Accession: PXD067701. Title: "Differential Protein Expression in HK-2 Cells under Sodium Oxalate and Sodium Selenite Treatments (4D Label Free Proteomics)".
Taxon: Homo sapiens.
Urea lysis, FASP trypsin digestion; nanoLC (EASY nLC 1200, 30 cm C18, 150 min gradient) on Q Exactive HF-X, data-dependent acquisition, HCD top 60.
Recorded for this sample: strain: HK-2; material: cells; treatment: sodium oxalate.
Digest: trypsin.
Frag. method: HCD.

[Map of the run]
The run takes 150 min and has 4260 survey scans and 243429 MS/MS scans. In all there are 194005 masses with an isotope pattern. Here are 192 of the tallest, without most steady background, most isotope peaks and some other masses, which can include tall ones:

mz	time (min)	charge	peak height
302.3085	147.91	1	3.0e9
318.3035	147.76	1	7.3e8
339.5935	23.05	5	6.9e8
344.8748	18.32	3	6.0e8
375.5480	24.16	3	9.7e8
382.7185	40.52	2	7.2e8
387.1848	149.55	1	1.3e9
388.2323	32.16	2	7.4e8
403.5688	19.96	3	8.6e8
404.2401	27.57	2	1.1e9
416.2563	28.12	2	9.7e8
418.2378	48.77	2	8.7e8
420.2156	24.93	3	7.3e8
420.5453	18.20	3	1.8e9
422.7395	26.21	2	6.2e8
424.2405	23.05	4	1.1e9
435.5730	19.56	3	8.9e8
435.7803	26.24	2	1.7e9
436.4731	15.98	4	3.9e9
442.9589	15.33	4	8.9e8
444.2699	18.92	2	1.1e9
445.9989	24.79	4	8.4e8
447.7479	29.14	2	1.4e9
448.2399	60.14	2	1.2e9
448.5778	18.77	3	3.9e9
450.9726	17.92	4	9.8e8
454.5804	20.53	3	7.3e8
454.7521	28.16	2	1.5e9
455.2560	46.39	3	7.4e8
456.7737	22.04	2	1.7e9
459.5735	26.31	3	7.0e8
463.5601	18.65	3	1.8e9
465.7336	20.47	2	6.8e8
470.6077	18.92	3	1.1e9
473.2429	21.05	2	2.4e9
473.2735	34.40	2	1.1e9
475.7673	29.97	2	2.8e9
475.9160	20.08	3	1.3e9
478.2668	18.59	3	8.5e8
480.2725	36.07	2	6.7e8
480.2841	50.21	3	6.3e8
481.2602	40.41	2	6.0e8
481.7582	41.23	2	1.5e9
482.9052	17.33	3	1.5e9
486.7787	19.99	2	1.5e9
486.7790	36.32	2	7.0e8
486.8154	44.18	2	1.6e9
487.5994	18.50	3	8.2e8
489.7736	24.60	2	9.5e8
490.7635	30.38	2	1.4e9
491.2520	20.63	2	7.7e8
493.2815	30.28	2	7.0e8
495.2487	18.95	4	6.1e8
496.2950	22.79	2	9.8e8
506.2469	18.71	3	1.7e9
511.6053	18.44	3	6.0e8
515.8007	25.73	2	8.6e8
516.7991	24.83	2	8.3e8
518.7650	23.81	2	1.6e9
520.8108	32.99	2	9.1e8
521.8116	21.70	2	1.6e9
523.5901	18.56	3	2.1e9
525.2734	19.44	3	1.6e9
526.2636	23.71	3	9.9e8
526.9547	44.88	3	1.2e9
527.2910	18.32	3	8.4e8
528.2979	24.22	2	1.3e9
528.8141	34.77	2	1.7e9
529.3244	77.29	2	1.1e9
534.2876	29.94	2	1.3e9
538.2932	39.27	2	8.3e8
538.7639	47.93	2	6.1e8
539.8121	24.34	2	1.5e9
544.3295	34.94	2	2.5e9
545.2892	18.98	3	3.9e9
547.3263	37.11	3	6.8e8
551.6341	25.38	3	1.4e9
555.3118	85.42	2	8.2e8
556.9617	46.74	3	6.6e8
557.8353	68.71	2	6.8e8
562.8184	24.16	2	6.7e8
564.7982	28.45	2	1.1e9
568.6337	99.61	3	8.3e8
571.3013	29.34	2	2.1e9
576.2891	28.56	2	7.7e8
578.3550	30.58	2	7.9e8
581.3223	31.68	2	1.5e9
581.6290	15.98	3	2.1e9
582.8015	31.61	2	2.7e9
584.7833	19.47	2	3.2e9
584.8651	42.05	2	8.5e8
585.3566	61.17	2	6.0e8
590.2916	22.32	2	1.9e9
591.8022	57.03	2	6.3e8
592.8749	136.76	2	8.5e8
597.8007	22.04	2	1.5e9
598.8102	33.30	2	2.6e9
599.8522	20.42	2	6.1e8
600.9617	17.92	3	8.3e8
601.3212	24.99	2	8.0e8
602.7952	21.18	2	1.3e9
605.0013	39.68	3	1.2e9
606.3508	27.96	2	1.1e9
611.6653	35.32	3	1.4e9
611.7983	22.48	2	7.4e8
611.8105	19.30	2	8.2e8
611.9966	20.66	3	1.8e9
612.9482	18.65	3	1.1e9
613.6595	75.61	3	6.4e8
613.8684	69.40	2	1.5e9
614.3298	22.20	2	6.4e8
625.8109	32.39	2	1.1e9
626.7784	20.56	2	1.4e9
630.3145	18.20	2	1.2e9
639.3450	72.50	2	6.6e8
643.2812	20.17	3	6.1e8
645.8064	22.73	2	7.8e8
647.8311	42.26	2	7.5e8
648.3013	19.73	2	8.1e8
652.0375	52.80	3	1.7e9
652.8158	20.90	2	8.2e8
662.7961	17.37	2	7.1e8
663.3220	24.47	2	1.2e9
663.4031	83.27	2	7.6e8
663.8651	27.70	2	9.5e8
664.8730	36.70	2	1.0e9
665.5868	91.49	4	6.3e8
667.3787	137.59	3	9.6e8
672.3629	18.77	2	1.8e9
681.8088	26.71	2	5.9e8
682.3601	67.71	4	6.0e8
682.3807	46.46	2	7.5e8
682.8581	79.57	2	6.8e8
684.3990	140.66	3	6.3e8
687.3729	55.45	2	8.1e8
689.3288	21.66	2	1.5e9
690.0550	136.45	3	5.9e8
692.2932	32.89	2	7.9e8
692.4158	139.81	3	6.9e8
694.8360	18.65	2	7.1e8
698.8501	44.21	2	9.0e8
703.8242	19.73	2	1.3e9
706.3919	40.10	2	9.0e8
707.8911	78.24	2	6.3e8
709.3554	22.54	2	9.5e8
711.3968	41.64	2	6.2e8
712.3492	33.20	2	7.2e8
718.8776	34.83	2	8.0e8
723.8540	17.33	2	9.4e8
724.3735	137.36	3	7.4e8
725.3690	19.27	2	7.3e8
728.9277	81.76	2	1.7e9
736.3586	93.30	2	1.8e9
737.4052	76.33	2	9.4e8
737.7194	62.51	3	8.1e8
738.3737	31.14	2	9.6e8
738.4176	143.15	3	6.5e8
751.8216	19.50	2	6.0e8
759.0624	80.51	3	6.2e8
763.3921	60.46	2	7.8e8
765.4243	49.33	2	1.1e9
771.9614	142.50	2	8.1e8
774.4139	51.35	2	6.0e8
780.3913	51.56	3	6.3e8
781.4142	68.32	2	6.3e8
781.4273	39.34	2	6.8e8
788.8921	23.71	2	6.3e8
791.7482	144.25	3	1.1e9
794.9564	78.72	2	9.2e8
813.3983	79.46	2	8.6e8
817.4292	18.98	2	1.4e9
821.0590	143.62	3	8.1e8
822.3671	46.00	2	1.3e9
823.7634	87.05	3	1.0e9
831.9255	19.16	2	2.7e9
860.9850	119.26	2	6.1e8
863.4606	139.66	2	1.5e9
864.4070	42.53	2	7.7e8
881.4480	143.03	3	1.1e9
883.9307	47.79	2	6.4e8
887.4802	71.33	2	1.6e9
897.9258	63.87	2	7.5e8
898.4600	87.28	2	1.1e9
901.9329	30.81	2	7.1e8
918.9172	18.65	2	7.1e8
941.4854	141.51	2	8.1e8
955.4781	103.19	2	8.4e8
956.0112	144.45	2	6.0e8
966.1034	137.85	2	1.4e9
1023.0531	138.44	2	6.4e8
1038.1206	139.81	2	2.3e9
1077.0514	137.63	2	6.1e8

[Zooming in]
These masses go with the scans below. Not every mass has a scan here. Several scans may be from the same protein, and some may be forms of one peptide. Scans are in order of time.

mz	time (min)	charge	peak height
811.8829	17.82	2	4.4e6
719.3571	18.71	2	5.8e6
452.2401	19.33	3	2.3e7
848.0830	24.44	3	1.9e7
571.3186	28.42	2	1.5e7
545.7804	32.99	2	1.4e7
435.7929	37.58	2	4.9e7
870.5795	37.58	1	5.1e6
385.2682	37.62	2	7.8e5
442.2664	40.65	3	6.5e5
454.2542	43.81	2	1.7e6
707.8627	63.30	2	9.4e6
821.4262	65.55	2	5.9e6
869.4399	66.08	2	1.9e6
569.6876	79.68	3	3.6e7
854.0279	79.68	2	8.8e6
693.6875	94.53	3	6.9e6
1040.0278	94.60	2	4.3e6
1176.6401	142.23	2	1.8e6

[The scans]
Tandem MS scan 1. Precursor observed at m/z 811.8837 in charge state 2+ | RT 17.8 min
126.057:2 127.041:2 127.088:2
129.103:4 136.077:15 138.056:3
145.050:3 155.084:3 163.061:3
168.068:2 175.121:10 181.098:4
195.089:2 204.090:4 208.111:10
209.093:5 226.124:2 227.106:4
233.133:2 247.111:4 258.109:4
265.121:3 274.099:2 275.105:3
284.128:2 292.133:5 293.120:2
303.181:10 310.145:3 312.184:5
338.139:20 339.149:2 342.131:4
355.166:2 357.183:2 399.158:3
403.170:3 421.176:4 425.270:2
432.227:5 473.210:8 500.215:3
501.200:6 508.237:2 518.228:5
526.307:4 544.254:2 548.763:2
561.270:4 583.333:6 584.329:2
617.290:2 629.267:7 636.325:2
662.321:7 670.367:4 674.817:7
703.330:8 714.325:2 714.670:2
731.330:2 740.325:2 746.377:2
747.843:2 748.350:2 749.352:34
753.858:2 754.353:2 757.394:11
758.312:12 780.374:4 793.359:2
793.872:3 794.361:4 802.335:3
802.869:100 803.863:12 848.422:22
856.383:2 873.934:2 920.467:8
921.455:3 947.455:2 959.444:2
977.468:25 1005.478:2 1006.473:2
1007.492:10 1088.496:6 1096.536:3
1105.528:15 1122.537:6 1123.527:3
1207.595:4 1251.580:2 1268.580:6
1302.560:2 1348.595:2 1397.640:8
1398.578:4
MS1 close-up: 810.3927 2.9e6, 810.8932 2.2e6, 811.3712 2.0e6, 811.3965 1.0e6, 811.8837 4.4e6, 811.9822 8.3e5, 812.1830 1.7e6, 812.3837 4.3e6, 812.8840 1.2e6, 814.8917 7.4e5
ID: QPEYQEVSTEEQR
Assignment confidence: 99%
What each peak is:
175.121 y1
303.181 y2
432.227 y3
561.270 y4
662.321 y5
749.352 y6
848.422 y7
977.468 y8
1105.528 y9
1268.580 y10
1397.640 y11
747.843 y12(2+)
226.124 b2
355.166 b3
518.228 b4
959.444 y8-18
1088.496 y9-17
544.254 y9-18(2+)
1251.580 y10-17
208.111 b2-18
209.093 b2-17
338.139 b3-17
500.215 b4-18
501.200 b4-17
629.267 b5-17
758.312 b6-17
856.383 b7-18
1302.560 b11-18
802.869 precursor-18(2+)
227.106 internal-PE
258.109 internal-QE
292.133 internal-YQ
357.183 internal-QEV
421.176 internal-EYQ
136.077 immonium Y
748.350 y12(2+) M+1

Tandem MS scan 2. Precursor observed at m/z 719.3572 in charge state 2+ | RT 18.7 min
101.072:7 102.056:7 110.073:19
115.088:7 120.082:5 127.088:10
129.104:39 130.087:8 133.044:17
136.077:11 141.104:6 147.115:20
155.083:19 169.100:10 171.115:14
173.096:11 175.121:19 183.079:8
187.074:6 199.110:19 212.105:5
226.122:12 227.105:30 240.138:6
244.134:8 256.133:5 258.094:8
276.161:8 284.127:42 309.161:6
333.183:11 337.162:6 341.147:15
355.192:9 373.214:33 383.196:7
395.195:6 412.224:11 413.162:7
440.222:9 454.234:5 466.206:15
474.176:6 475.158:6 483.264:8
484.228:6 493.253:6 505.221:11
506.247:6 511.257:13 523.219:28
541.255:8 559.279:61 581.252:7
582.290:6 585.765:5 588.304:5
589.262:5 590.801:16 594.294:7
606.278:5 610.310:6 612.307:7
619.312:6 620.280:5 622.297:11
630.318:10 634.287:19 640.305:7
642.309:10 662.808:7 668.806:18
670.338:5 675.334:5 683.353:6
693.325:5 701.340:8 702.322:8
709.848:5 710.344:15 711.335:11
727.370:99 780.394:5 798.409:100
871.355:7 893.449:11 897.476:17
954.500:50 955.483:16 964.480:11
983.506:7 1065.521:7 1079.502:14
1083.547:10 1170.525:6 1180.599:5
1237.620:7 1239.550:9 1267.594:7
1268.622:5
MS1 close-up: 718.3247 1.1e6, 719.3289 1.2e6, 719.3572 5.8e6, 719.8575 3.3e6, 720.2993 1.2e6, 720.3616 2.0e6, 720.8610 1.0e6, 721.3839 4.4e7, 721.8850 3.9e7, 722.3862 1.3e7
ID: EAGPEGVAPAPEGEK
Assignment confidence: 99%
What each peak is:
147.115 y1
276.161 y2
333.183 y3
559.279 y5
630.318 y6
727.370 y7
798.409 y8
897.476 y9
954.500 y10
1083.547 y11
1180.599 y12
590.801 y12(2+)
1237.620 y13
619.312 y13(2+)
640.305 b7
711.335 b8
129.104 y1-18
130.087 y1-17
612.307 y6-18
780.394 y8-18
1065.521 y11-18
582.290 y12-17(2+)
610.310 y13-18(2+)
183.079 b2-18
466.206 b5-18
523.219 b6-18
622.297 b7-18
693.325 b8-18
102.056 a1
173.096 a2
710.344 precursor-18(2+)
127.088 internal-GP-28
141.104 internal-AP-28
155.083 internal-GP
169.100 internal-AP
171.115 internal-VA
187.074 internal-EG
199.110 internal-PE-28
226.122 internal-AGP
227.105 internal-PE
240.138 internal-APA
284.127 internal-GPE
383.196 internal-PEGV
395.195 internal-PAPE
454.234 internal-PEGVA

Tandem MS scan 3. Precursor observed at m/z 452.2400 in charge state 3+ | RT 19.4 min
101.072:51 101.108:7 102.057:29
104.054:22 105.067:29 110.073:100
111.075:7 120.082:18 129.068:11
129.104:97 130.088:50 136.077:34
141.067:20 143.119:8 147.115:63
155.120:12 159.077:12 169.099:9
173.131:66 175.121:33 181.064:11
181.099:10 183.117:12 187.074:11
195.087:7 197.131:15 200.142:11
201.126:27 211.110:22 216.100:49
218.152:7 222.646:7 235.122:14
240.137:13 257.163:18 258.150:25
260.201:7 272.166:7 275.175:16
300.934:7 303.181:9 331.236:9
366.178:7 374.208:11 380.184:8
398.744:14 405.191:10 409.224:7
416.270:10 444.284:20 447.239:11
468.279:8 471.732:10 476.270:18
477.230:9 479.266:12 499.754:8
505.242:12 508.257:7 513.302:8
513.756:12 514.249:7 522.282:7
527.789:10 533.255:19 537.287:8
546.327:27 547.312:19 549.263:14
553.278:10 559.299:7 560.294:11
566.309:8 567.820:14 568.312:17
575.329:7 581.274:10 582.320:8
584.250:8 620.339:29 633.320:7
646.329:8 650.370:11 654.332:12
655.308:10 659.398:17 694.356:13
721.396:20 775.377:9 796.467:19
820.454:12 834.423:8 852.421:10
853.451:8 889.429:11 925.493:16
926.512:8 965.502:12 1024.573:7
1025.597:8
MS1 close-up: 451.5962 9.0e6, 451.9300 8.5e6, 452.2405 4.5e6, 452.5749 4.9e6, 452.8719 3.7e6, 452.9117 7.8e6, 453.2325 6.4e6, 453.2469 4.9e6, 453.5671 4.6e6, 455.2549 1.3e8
ID: ADNPHVALYQAR
Assignment confidence: 95%
What each peak is:
175.121 y1
374.208 y3
537.287 y4
650.370 y5
721.396 y6
820.454 y7
479.266 y8(2+)
527.789 y9(2+)
187.074 b2
633.320 y11-18(2+)
159.077 a2
101.072 immonium Q
110.073 immonium H
136.077 immonium Y
111.075 immonium H M+1

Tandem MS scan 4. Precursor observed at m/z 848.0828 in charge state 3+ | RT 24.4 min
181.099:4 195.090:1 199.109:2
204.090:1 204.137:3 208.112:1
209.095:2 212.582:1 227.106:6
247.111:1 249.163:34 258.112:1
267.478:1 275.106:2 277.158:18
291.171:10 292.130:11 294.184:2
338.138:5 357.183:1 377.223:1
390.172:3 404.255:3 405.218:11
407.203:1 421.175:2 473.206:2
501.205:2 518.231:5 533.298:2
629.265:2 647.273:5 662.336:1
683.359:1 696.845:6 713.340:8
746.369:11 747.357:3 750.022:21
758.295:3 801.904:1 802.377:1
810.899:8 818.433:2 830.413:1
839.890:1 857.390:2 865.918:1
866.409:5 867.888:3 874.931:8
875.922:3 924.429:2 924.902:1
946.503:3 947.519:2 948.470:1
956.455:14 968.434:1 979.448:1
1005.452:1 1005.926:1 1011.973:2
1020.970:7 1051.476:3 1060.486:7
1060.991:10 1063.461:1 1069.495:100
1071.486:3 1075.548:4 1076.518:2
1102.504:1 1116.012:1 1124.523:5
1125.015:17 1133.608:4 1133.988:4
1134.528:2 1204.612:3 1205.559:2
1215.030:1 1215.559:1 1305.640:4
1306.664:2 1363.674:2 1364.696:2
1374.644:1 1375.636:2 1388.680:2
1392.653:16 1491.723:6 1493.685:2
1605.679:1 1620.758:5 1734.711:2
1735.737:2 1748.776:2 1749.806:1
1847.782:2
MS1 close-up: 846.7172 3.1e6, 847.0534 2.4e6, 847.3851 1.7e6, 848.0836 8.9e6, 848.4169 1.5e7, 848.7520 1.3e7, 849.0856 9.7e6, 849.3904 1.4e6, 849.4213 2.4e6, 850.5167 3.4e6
ID: LYQPEYQEVSTEEQREEISGK
Assignment confidence: 99%
What each peak is:
204.137 y2
291.171 y3
404.255 y4
533.298 y5
662.336 y6
818.433 y7
946.503 y8
1075.548 y9
1204.612 y10
1305.640 y11
1392.653 y12
696.845 y12(2+)
1491.723 y13
746.369 y13(2+)
1620.758 y14
810.899 y14(2+)
874.931 y15(2+)
956.455 y16(2+)
1020.970 y17(2+)
1069.495 y18(2+)
713.340 y18(3+)
277.158 b2
405.218 b3
1051.476 b8
1005.452 b16(2+)
1374.644 y12-18
1375.636 y12-17
801.904 y14-18(2+)
802.377 y14-17(2+)
865.918 y15-18(2+)
866.409 y15-17(2+)
1011.973 y17-18(2+)
1060.486 y18-18(2+)
1124.523 y19-18(2+)
1125.015 y19-17(2+)
1060.991 b17-18(2+)
249.163 a2
377.223 a3
199.109 internal-PE-28
209.095 internal-PE-18
227.106 internal-PE
258.112 internal-QE
292.130 internal-YQ
390.172 internal-PEY
421.175 internal-EYQ
518.231 internal-YQPE
647.273 internal-PEYQE

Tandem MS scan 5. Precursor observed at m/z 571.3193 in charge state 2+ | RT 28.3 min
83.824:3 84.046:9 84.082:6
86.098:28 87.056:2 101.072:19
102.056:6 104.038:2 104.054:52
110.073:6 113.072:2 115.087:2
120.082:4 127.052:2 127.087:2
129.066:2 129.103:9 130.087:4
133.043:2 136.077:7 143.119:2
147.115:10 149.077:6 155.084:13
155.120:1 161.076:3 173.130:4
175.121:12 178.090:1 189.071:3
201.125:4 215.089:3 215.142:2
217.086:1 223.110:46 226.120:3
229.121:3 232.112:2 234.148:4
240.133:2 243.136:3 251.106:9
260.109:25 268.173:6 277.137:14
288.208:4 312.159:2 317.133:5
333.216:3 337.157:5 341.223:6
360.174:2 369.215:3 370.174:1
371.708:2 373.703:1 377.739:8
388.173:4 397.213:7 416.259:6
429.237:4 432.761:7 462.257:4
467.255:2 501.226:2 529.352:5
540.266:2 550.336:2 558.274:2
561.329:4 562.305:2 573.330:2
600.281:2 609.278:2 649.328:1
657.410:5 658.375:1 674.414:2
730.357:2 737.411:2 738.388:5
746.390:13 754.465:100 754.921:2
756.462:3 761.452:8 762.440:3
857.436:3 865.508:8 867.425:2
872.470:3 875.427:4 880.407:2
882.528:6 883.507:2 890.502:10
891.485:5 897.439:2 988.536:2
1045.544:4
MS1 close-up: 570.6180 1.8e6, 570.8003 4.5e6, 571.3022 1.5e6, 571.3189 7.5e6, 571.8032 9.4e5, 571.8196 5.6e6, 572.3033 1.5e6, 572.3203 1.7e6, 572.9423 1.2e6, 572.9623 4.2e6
ID: AGMQPQLQIR
Assignment confidence: 99%
What each peak is:
175.121 y1
288.208 y2
416.259 y3
529.352 y4
657.410 y5
754.465 y6
377.739 y6(2+)
882.528 y7
129.066 b2
260.109 b3
388.173 b4
369.215 y6-17(2+)
865.508 y7-17
101.072 a2
232.112 a3
360.174 a4
562.305 precursor-18(2+)
161.076 internal-GM-28
189.071 internal-GM
226.120 internal-QP
317.133 internal-GMQ
84.046 immonium Q-17
86.098 immonium L/I
104.054 immonium M

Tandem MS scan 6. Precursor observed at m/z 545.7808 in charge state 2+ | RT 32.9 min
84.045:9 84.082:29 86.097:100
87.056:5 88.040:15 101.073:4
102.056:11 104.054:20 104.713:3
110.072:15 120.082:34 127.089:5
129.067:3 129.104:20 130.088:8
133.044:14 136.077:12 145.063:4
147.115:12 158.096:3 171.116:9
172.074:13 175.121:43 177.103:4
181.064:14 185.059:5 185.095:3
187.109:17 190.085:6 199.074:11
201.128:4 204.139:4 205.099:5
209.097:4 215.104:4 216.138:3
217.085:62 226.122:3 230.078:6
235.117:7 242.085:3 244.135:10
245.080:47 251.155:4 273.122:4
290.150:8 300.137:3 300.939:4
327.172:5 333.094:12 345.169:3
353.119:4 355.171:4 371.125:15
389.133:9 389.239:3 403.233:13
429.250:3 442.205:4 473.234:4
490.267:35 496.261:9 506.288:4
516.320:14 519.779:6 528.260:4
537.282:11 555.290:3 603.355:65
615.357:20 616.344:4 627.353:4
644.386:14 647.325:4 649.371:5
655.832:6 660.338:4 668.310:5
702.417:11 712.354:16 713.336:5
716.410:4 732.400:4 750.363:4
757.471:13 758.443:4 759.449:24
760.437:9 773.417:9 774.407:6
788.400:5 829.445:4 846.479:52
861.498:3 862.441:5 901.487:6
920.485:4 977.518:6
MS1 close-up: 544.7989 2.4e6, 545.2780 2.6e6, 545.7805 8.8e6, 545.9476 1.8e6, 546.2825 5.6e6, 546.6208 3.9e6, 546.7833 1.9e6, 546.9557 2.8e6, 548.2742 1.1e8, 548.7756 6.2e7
ID: DESGVLSLDR
Assignment confidence: 99%
What each peak is:
175.121 y1
290.150 y2
403.233 y3
490.267 y4
603.355 y5
702.417 y6
759.449 y7
846.479 y8
245.080 b2
389.133 b4
158.096 y1-17
273.122 y2-17
473.234 y4-17
829.445 y8-17
371.125 b4-18
88.040 a1
217.085 a2
145.063 internal-SG
201.128 internal-LS
226.122 internal-SGV-18
244.135 internal-SGV
84.045 immonium E-18
86.097 immonium L/I
102.056 immonium E

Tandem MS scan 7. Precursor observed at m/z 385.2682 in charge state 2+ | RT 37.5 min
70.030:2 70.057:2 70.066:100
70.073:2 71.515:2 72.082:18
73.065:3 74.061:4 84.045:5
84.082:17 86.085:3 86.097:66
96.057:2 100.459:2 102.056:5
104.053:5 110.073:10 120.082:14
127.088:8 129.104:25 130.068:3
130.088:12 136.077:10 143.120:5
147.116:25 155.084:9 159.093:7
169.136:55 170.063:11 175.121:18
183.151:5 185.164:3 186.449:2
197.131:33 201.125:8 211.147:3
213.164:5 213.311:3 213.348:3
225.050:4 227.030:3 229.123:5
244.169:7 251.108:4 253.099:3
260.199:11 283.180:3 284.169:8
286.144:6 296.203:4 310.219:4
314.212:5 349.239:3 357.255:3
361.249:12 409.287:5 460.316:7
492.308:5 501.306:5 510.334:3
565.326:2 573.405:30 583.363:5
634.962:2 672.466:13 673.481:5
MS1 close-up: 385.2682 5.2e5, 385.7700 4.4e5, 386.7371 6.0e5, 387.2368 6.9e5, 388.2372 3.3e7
ID: PVIVTLK
Assignment confidence: 90%
Other candidates: PVLVTLK - 10%
What each peak is (first sequence):
147.116 y1
260.199 y2
361.249 y3
460.316 y4
573.405 y5
672.466 y6
197.131 b2
310.219 b3
409.287 b4
510.334 b5
129.104 y1-18
130.088 y1-17
169.136 a2
201.125 internal-VT
213.164 internal-VI
296.203 internal-IVT-18
314.212 internal-IVT
70.066 immonium P
72.082 immonium V
74.061 immonium T
84.082 immonium K-17
86.097 immonium L/I

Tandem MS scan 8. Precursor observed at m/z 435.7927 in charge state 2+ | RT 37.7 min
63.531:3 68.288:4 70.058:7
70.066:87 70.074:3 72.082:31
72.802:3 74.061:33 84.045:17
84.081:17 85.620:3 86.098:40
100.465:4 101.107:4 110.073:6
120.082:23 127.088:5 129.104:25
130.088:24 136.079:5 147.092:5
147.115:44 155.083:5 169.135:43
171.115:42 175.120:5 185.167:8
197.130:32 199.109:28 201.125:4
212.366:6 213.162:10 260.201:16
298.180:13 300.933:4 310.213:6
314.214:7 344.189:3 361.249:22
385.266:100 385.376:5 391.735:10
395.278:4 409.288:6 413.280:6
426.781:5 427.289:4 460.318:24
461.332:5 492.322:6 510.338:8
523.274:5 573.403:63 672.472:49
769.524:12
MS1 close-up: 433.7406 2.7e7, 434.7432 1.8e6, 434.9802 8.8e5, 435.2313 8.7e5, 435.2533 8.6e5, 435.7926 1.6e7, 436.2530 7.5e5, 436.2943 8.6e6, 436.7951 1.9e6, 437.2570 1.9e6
Relative to scan 7, this peptide measures about 101.05 Da heavier. The two peak together, so the shorter may have broken off the longer in the ion source. The peaks in common include that scan's y1, y2, y3, y4, y5 and y6. Shifted by that mass: scan 7's b2 to 298.180 (b3 here), b4 to 510.338 (b5 here).
ID: TPVIVTLK
Assignment confidence: 99%
What each peak is:
147.115 y1
260.201 y2
361.249 y3
460.318 y4
573.403 y5
672.472 y6
769.524 y7
385.266 y7(2+)
199.109 b2
298.180 b3
510.338 b5
129.104 y1-18
130.088 y1-17
492.322 b5-18
74.061 a1
171.115 a2
426.781 precursor-18(2+)
169.135 internal-PV-28
185.167 internal-VI-28
197.130 internal-PV
201.125 internal-VT
213.162 internal-VI
409.288 internal-PVIV
413.280 internal-VIVT
70.066 immonium P
72.082 immonium V
84.081 immonium K-17
86.098 immonium L/I
101.107 immonium K

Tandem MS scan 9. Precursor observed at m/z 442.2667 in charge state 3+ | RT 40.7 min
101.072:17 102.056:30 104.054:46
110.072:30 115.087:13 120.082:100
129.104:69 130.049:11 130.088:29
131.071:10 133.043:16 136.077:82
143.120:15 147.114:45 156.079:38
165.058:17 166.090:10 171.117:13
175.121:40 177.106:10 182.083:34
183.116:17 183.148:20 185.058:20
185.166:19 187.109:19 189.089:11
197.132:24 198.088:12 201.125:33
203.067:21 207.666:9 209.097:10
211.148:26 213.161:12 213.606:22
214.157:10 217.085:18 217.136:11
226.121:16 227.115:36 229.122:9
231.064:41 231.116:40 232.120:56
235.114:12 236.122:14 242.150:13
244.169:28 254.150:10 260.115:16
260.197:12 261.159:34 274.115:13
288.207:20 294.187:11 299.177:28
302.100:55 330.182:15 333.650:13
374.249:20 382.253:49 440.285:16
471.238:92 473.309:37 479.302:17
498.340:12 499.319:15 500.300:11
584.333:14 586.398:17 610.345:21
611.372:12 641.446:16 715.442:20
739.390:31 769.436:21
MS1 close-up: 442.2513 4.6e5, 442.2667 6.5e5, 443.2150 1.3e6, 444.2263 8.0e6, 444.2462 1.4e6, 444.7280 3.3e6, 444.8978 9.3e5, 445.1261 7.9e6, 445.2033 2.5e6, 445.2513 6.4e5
ID: KPGVPMEIVLNK
Assignment confidence: 99%
What each peak is:
147.114 y1
261.159 y2
473.309 y4
586.398 y5
715.442 y6
382.253 b4
479.302 b5
610.345 b6
739.390 b7
129.104 y1-18
130.088 y1-17
183.116 b4-17(2+)
102.056 immonium E
104.054 immonium M

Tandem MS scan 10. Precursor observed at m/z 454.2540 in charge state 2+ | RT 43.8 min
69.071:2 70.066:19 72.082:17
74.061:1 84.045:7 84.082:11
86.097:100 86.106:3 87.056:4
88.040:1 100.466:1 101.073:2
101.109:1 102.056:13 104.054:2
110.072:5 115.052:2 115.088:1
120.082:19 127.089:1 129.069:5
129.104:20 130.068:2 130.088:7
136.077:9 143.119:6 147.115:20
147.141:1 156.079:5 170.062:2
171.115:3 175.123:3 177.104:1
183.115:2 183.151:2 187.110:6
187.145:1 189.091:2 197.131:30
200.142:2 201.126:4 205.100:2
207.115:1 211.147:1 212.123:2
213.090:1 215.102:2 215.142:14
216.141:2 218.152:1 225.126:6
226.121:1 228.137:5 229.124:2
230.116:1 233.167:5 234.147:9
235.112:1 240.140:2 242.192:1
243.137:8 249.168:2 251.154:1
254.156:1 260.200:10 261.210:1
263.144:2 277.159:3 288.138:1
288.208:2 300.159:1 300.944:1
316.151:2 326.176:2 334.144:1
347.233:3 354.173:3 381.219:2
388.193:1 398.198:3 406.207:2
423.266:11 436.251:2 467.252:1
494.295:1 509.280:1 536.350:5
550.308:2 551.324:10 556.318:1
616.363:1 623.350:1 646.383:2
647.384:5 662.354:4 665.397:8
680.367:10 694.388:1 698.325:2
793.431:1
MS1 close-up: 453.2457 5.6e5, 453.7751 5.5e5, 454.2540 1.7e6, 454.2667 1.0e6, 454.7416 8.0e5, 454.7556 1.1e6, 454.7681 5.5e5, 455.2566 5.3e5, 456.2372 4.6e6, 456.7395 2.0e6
ID: GGLEGFLSK
Assignment confidence: 99%
What each peak is:
147.115 y1
234.147 y2
347.233 y3
551.324 y5
680.367 y6
115.052 b2
228.137 b3
129.104 y1-18
130.088 y1-17
662.354 y6-18
87.056 a2
200.142 a3
300.159 internal-GLE
334.144 internal-EGF
84.045 immonium E-18
84.082 immonium K-17
86.097 immonium L/I
101.109 immonium K
102.056 immonium E
120.082 immonium F

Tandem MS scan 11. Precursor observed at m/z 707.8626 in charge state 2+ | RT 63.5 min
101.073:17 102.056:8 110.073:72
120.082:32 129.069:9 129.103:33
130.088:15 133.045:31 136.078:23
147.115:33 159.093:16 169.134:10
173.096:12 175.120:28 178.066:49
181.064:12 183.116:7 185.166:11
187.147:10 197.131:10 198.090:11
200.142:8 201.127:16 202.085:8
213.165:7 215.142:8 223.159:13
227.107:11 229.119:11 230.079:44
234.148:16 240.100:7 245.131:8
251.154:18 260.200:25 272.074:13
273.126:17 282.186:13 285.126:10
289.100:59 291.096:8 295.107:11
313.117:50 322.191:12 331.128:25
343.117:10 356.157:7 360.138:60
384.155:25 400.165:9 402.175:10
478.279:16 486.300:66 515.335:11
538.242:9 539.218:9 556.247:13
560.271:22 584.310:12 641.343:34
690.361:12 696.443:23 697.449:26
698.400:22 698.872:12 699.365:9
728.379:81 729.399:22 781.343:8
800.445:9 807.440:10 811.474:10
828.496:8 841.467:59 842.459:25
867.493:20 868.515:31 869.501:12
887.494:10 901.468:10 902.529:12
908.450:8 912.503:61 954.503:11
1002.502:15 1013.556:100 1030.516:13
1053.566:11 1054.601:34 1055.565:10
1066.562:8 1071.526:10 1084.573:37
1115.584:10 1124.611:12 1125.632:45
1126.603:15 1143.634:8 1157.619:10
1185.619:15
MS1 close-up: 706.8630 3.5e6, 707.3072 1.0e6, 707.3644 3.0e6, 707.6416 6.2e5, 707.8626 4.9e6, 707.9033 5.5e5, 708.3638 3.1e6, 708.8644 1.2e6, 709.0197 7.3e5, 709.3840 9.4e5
ID: DNTATALSYGVFR
Assignment confidence: 99%
What each peak is:
175.120 y1
322.191 y2
478.279 y4
641.343 y5
728.379 y6
841.467 y7
912.503 y8
1013.556 y9
1084.573 y10
1185.619 y11
230.079 b2
331.128 b3
1066.562 y10-18
584.310 y11-18(2+)
313.117 b3-18
384.155 b4-18
556.247 b6-18
202.085 a2
120.082 immonium F
136.078 immonium Y

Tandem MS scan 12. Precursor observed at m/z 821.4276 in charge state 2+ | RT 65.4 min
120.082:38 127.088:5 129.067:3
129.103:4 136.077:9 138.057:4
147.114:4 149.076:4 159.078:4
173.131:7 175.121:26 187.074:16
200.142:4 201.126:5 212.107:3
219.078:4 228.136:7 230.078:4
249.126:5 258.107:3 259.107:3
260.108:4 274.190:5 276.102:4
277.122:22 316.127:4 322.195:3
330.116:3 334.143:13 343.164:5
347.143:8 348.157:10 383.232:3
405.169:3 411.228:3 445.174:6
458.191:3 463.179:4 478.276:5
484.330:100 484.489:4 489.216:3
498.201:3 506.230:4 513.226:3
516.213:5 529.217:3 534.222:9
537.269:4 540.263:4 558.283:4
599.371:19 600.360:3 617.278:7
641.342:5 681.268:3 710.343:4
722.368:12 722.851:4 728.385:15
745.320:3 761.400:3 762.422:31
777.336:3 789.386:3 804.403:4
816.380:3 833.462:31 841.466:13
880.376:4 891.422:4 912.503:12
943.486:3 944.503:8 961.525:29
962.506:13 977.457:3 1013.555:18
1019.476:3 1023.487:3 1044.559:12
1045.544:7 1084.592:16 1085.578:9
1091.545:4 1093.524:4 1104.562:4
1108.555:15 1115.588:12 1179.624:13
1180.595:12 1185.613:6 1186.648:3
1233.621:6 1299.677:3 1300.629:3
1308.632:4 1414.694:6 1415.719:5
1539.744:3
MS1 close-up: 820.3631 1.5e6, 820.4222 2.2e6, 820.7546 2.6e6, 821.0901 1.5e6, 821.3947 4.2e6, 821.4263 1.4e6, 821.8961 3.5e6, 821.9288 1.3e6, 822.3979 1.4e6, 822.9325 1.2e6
Compared with scan 11, the neutral mass is about 227.13 Da heavier. The peaks in common include scan 11's y4, y5, y6, y7, y8, y9, y10 and y11.
ID: INDNTATALSYGVFR
Assignment confidence: 99%
What each peak is:
175.121 y1
322.195 y2
478.276 y4
641.342 y5
728.385 y6
841.466 y7
912.503 y8
1013.555 y9
1084.592 y10
1185.613 y11
1299.677 y12
1414.694 y13
228.136 b2
343.164 b3
200.142 a2
445.174 internal-NDNT
120.082 immonium F
136.077 immonium Y

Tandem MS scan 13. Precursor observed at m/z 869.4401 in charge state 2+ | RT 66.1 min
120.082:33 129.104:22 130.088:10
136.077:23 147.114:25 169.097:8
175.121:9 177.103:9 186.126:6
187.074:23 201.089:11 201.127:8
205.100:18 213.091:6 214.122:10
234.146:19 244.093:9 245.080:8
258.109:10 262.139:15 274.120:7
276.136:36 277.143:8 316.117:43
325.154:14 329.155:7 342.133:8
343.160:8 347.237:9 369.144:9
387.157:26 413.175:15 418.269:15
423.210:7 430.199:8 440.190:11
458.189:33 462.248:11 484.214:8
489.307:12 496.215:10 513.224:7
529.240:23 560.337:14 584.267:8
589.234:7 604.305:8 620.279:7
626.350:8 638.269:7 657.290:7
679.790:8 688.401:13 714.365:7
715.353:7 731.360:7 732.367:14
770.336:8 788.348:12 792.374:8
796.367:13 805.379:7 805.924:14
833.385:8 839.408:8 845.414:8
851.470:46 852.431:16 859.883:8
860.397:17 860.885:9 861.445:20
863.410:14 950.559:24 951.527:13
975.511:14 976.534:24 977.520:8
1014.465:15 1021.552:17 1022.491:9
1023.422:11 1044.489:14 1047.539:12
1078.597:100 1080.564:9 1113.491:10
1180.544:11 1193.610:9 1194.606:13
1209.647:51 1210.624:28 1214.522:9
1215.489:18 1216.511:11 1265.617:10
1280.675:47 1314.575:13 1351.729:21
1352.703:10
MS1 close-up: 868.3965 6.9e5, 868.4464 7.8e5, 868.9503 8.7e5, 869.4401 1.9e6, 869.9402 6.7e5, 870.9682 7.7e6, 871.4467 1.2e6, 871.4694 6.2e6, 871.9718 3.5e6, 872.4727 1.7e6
ID: ADEAAAMGAVYQAAALSK
Assignment confidence: 99%
What each peak is:
147.114 y1
234.146 y2
347.237 y3
418.269 y4
489.307 y5
560.337 y6
688.401 y7
851.470 y8
1078.597 y11
1209.647 y12
1280.675 y13
1351.729 y14
187.074 b2
316.117 b3
387.157 b4
458.189 b5
529.240 b6
129.104 y1-18
130.088 y1-17
369.144 b4-18
430.199 a5
214.122 internal-AAA
136.077 immonium Y

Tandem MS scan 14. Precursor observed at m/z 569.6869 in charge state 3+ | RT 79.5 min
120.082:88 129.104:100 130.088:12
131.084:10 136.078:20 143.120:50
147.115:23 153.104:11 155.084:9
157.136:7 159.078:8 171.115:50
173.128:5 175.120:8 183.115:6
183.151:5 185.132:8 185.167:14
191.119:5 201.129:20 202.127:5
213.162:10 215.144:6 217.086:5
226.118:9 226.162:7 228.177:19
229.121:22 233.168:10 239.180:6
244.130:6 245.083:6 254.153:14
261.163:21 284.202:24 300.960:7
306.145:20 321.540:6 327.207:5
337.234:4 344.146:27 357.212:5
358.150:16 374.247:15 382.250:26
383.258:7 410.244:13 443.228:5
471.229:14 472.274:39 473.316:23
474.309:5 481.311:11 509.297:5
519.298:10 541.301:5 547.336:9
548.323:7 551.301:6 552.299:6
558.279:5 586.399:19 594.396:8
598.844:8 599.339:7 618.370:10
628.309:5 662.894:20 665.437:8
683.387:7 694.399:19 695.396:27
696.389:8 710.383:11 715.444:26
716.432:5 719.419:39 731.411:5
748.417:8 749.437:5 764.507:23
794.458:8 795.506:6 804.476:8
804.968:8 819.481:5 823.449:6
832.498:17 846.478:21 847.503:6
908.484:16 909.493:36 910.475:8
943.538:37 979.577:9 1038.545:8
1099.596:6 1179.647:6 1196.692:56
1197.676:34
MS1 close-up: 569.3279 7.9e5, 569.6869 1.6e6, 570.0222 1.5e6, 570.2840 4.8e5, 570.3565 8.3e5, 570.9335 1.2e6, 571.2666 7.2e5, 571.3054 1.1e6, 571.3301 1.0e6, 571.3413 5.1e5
Against scan 9, this peptide measures about 382.26 Da heavier. Recurring here: that scan's y1, y2, y4, y5 and y6. Moved by the same mass: that scan's b4 to 764.507 (b8 here).
ID: VAIVKPGVPMEIVLNK
Assignment confidence: 99%
What each peak is:
147.115 y1
261.163 y2
131.084 y2(2+)
374.247 y3
473.316 y4
586.399 y5
715.444 y6
846.478 y7
943.538 y8
472.274 y8(2+)
1196.692 y11
598.844 y11(2+)
662.894 y12(2+)
804.476 y15(2+)
171.115 b2
284.202 b3
383.258 b4
665.437 b7
764.507 b8
129.104 y1-18
130.088 y1-17
244.130 y2-17
357.212 y3-17
541.301 y10-18(2+)
1179.647 y11-17
153.104 b2-18
143.120 a2
254.153 internal-PGV
327.207 internal-VLN
382.250 internal-VKPG
471.229 internal-PMEI
683.387 internal-PMEIVL

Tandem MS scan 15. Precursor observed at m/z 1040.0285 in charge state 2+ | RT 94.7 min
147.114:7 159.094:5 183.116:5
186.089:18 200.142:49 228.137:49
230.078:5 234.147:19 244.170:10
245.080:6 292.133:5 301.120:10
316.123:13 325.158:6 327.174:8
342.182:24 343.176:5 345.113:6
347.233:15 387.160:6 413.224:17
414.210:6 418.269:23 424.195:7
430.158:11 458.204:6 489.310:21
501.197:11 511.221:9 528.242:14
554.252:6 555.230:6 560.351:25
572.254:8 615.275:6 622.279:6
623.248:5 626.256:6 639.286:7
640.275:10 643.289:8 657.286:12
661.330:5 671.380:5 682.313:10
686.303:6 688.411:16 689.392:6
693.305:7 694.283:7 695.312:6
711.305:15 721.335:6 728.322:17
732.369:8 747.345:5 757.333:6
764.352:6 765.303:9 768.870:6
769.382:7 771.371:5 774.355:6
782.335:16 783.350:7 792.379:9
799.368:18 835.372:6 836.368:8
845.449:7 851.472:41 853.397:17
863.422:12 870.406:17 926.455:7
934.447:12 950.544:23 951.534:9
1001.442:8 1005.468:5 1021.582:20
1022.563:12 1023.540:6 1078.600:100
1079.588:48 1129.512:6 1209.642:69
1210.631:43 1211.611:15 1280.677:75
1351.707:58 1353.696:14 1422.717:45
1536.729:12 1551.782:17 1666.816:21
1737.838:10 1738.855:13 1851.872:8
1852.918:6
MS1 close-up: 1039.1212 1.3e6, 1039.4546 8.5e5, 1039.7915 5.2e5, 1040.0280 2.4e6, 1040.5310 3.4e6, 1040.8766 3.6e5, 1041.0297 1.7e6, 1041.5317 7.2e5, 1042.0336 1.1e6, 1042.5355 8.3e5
Relative to scan 13, the neutral mass is about 341.18 Da heavier. Recurring here: scan 13's y5, y6, y7, y8, y11, y12, y13 and y14. Moved by the same mass: scan 13's b2 to 528.242 (b5 here), b3 to 657.286 (b6 here), b4 to 728.322 (b7 here), b5 to 799.368 (b8 here), b6 to 870.406 (b9 here).
ID: NINADEAAAMGAVYQAAALSK
Assignment confidence: 99%
What each peak is:
147.114 y1
234.147 y2
347.233 y3
418.269 y4
489.310 y5
560.351 y6
688.411 y7
851.472 y8
950.544 y9
1021.582 y10
1078.600 y11
1209.642 y12
1280.677 y13
1351.707 y14
1551.782 y16
1666.816 y17
1737.838 y18
1851.872 y19
926.455 y19(2+)
228.137 b2
342.182 b3
413.224 b4
528.242 b5
657.286 b6
728.322 b7
799.368 b8
870.406 b9
1001.442 b10
1129.512 b12
671.380 y7-17
325.158 b3-17
511.221 b5-17
639.286 b6-18
640.275 b6-17
711.305 b7-17
782.335 b8-17
200.142 a2
771.371 a8
186.089 internal-NA
245.080 internal-DE
292.133 internal-YQ
301.120 internal-NAD
430.158 internal-NADE
1738.855 y18 M+1

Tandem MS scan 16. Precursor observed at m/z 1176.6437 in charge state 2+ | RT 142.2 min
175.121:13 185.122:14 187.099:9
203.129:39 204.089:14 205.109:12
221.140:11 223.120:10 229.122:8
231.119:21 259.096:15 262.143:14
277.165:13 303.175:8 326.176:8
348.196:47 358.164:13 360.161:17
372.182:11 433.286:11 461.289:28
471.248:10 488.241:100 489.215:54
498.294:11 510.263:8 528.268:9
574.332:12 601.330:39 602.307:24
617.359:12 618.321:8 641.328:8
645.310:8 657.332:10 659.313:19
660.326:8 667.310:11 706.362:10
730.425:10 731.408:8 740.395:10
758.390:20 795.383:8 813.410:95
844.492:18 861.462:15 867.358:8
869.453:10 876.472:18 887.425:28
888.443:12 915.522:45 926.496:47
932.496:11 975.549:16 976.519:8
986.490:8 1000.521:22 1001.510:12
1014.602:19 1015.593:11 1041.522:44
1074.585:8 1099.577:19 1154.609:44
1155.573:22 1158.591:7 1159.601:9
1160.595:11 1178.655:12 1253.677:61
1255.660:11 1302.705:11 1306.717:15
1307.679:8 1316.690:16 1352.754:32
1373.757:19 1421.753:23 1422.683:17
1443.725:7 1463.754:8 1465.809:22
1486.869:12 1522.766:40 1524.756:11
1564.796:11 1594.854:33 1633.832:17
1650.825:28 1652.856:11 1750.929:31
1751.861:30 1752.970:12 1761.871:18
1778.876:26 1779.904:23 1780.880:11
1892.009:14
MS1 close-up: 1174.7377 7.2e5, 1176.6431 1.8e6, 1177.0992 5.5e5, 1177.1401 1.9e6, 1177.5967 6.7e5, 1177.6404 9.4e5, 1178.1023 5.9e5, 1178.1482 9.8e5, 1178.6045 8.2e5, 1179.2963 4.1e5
ID: MVEEIGVELVVLDLPDLPEDK
Assignment confidence: 90%
What each peak is:
262.143 y2
488.241 y4
601.330 y5
813.410 y7
926.496 y8
1041.522 y9
1154.609 y10
1253.677 y11
1352.754 y12
1465.809 y13
1594.854 y14
231.119 b2
360.161 b3
489.215 b4
659.313 b6
758.390 b7
887.425 b8
1000.521 b9
1099.577 b10
795.383 y7-18
326.176 internal-DLP
358.164 internal-VEE
372.182 internal-EEI
471.248 internal-VEEI

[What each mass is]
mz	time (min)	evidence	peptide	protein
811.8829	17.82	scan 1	QPEYQEVSTEEQR	HYOU1
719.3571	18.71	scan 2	EAGPEGVAPAPEGEK	HYOU1
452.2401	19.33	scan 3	ADNPHVALYQAR	HYOU1
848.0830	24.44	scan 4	LYQPEYQEVSTEEQREEISGK	HYOU1
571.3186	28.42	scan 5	AGMQPQLQIR	HYOU1
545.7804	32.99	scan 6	DESGVLSLDR	HYOU1
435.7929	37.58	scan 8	TPVIVTLK	HYOU1
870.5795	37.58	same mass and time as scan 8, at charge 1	TPVIVTLK	HYOU1
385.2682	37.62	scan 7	PVIVTLK	HYOU1 (or a close relative)
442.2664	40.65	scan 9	KPGVPMEIVLNK	HYOU1
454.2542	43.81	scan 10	GGLEGFLSK	PTCD1
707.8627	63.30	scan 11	DNTATALSYGVFR	HYOU1
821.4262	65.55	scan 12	INDNTATALSYGVFR	HYOU1
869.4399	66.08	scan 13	ADEAAAMGAVYQAAALSK	HYOU1
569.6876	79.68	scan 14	VAIVKPGVPMEIVLNK	HYOU1
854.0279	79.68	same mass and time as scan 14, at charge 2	VAIVKPGVPMEIVLNK	HYOU1
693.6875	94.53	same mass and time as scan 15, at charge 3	NINADEAAAMGAVYQAAALSK	HYOU1
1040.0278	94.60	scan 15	NINADEAAAMGAVYQAAALSK	HYOU1
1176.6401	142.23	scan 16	MVEEIGVELVVLDLPDLPEDK	HYOU1

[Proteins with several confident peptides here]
- Scans 1, 2, 3, 4, 5, 6, 7, 8, 9, 11, 12, 13, 14, 15 and 16: 15 peptides of Hypoxia up-regulated protein 1 (HYOU1, Q9Y4L1). These scans cover residues 47-62, 68-75, 108-119, 203-217, 253-262, 408-428, 546-555, 671-685, 695-715 and 754-774 of its 999 residues. 1 of the peptides could also come from a close relative.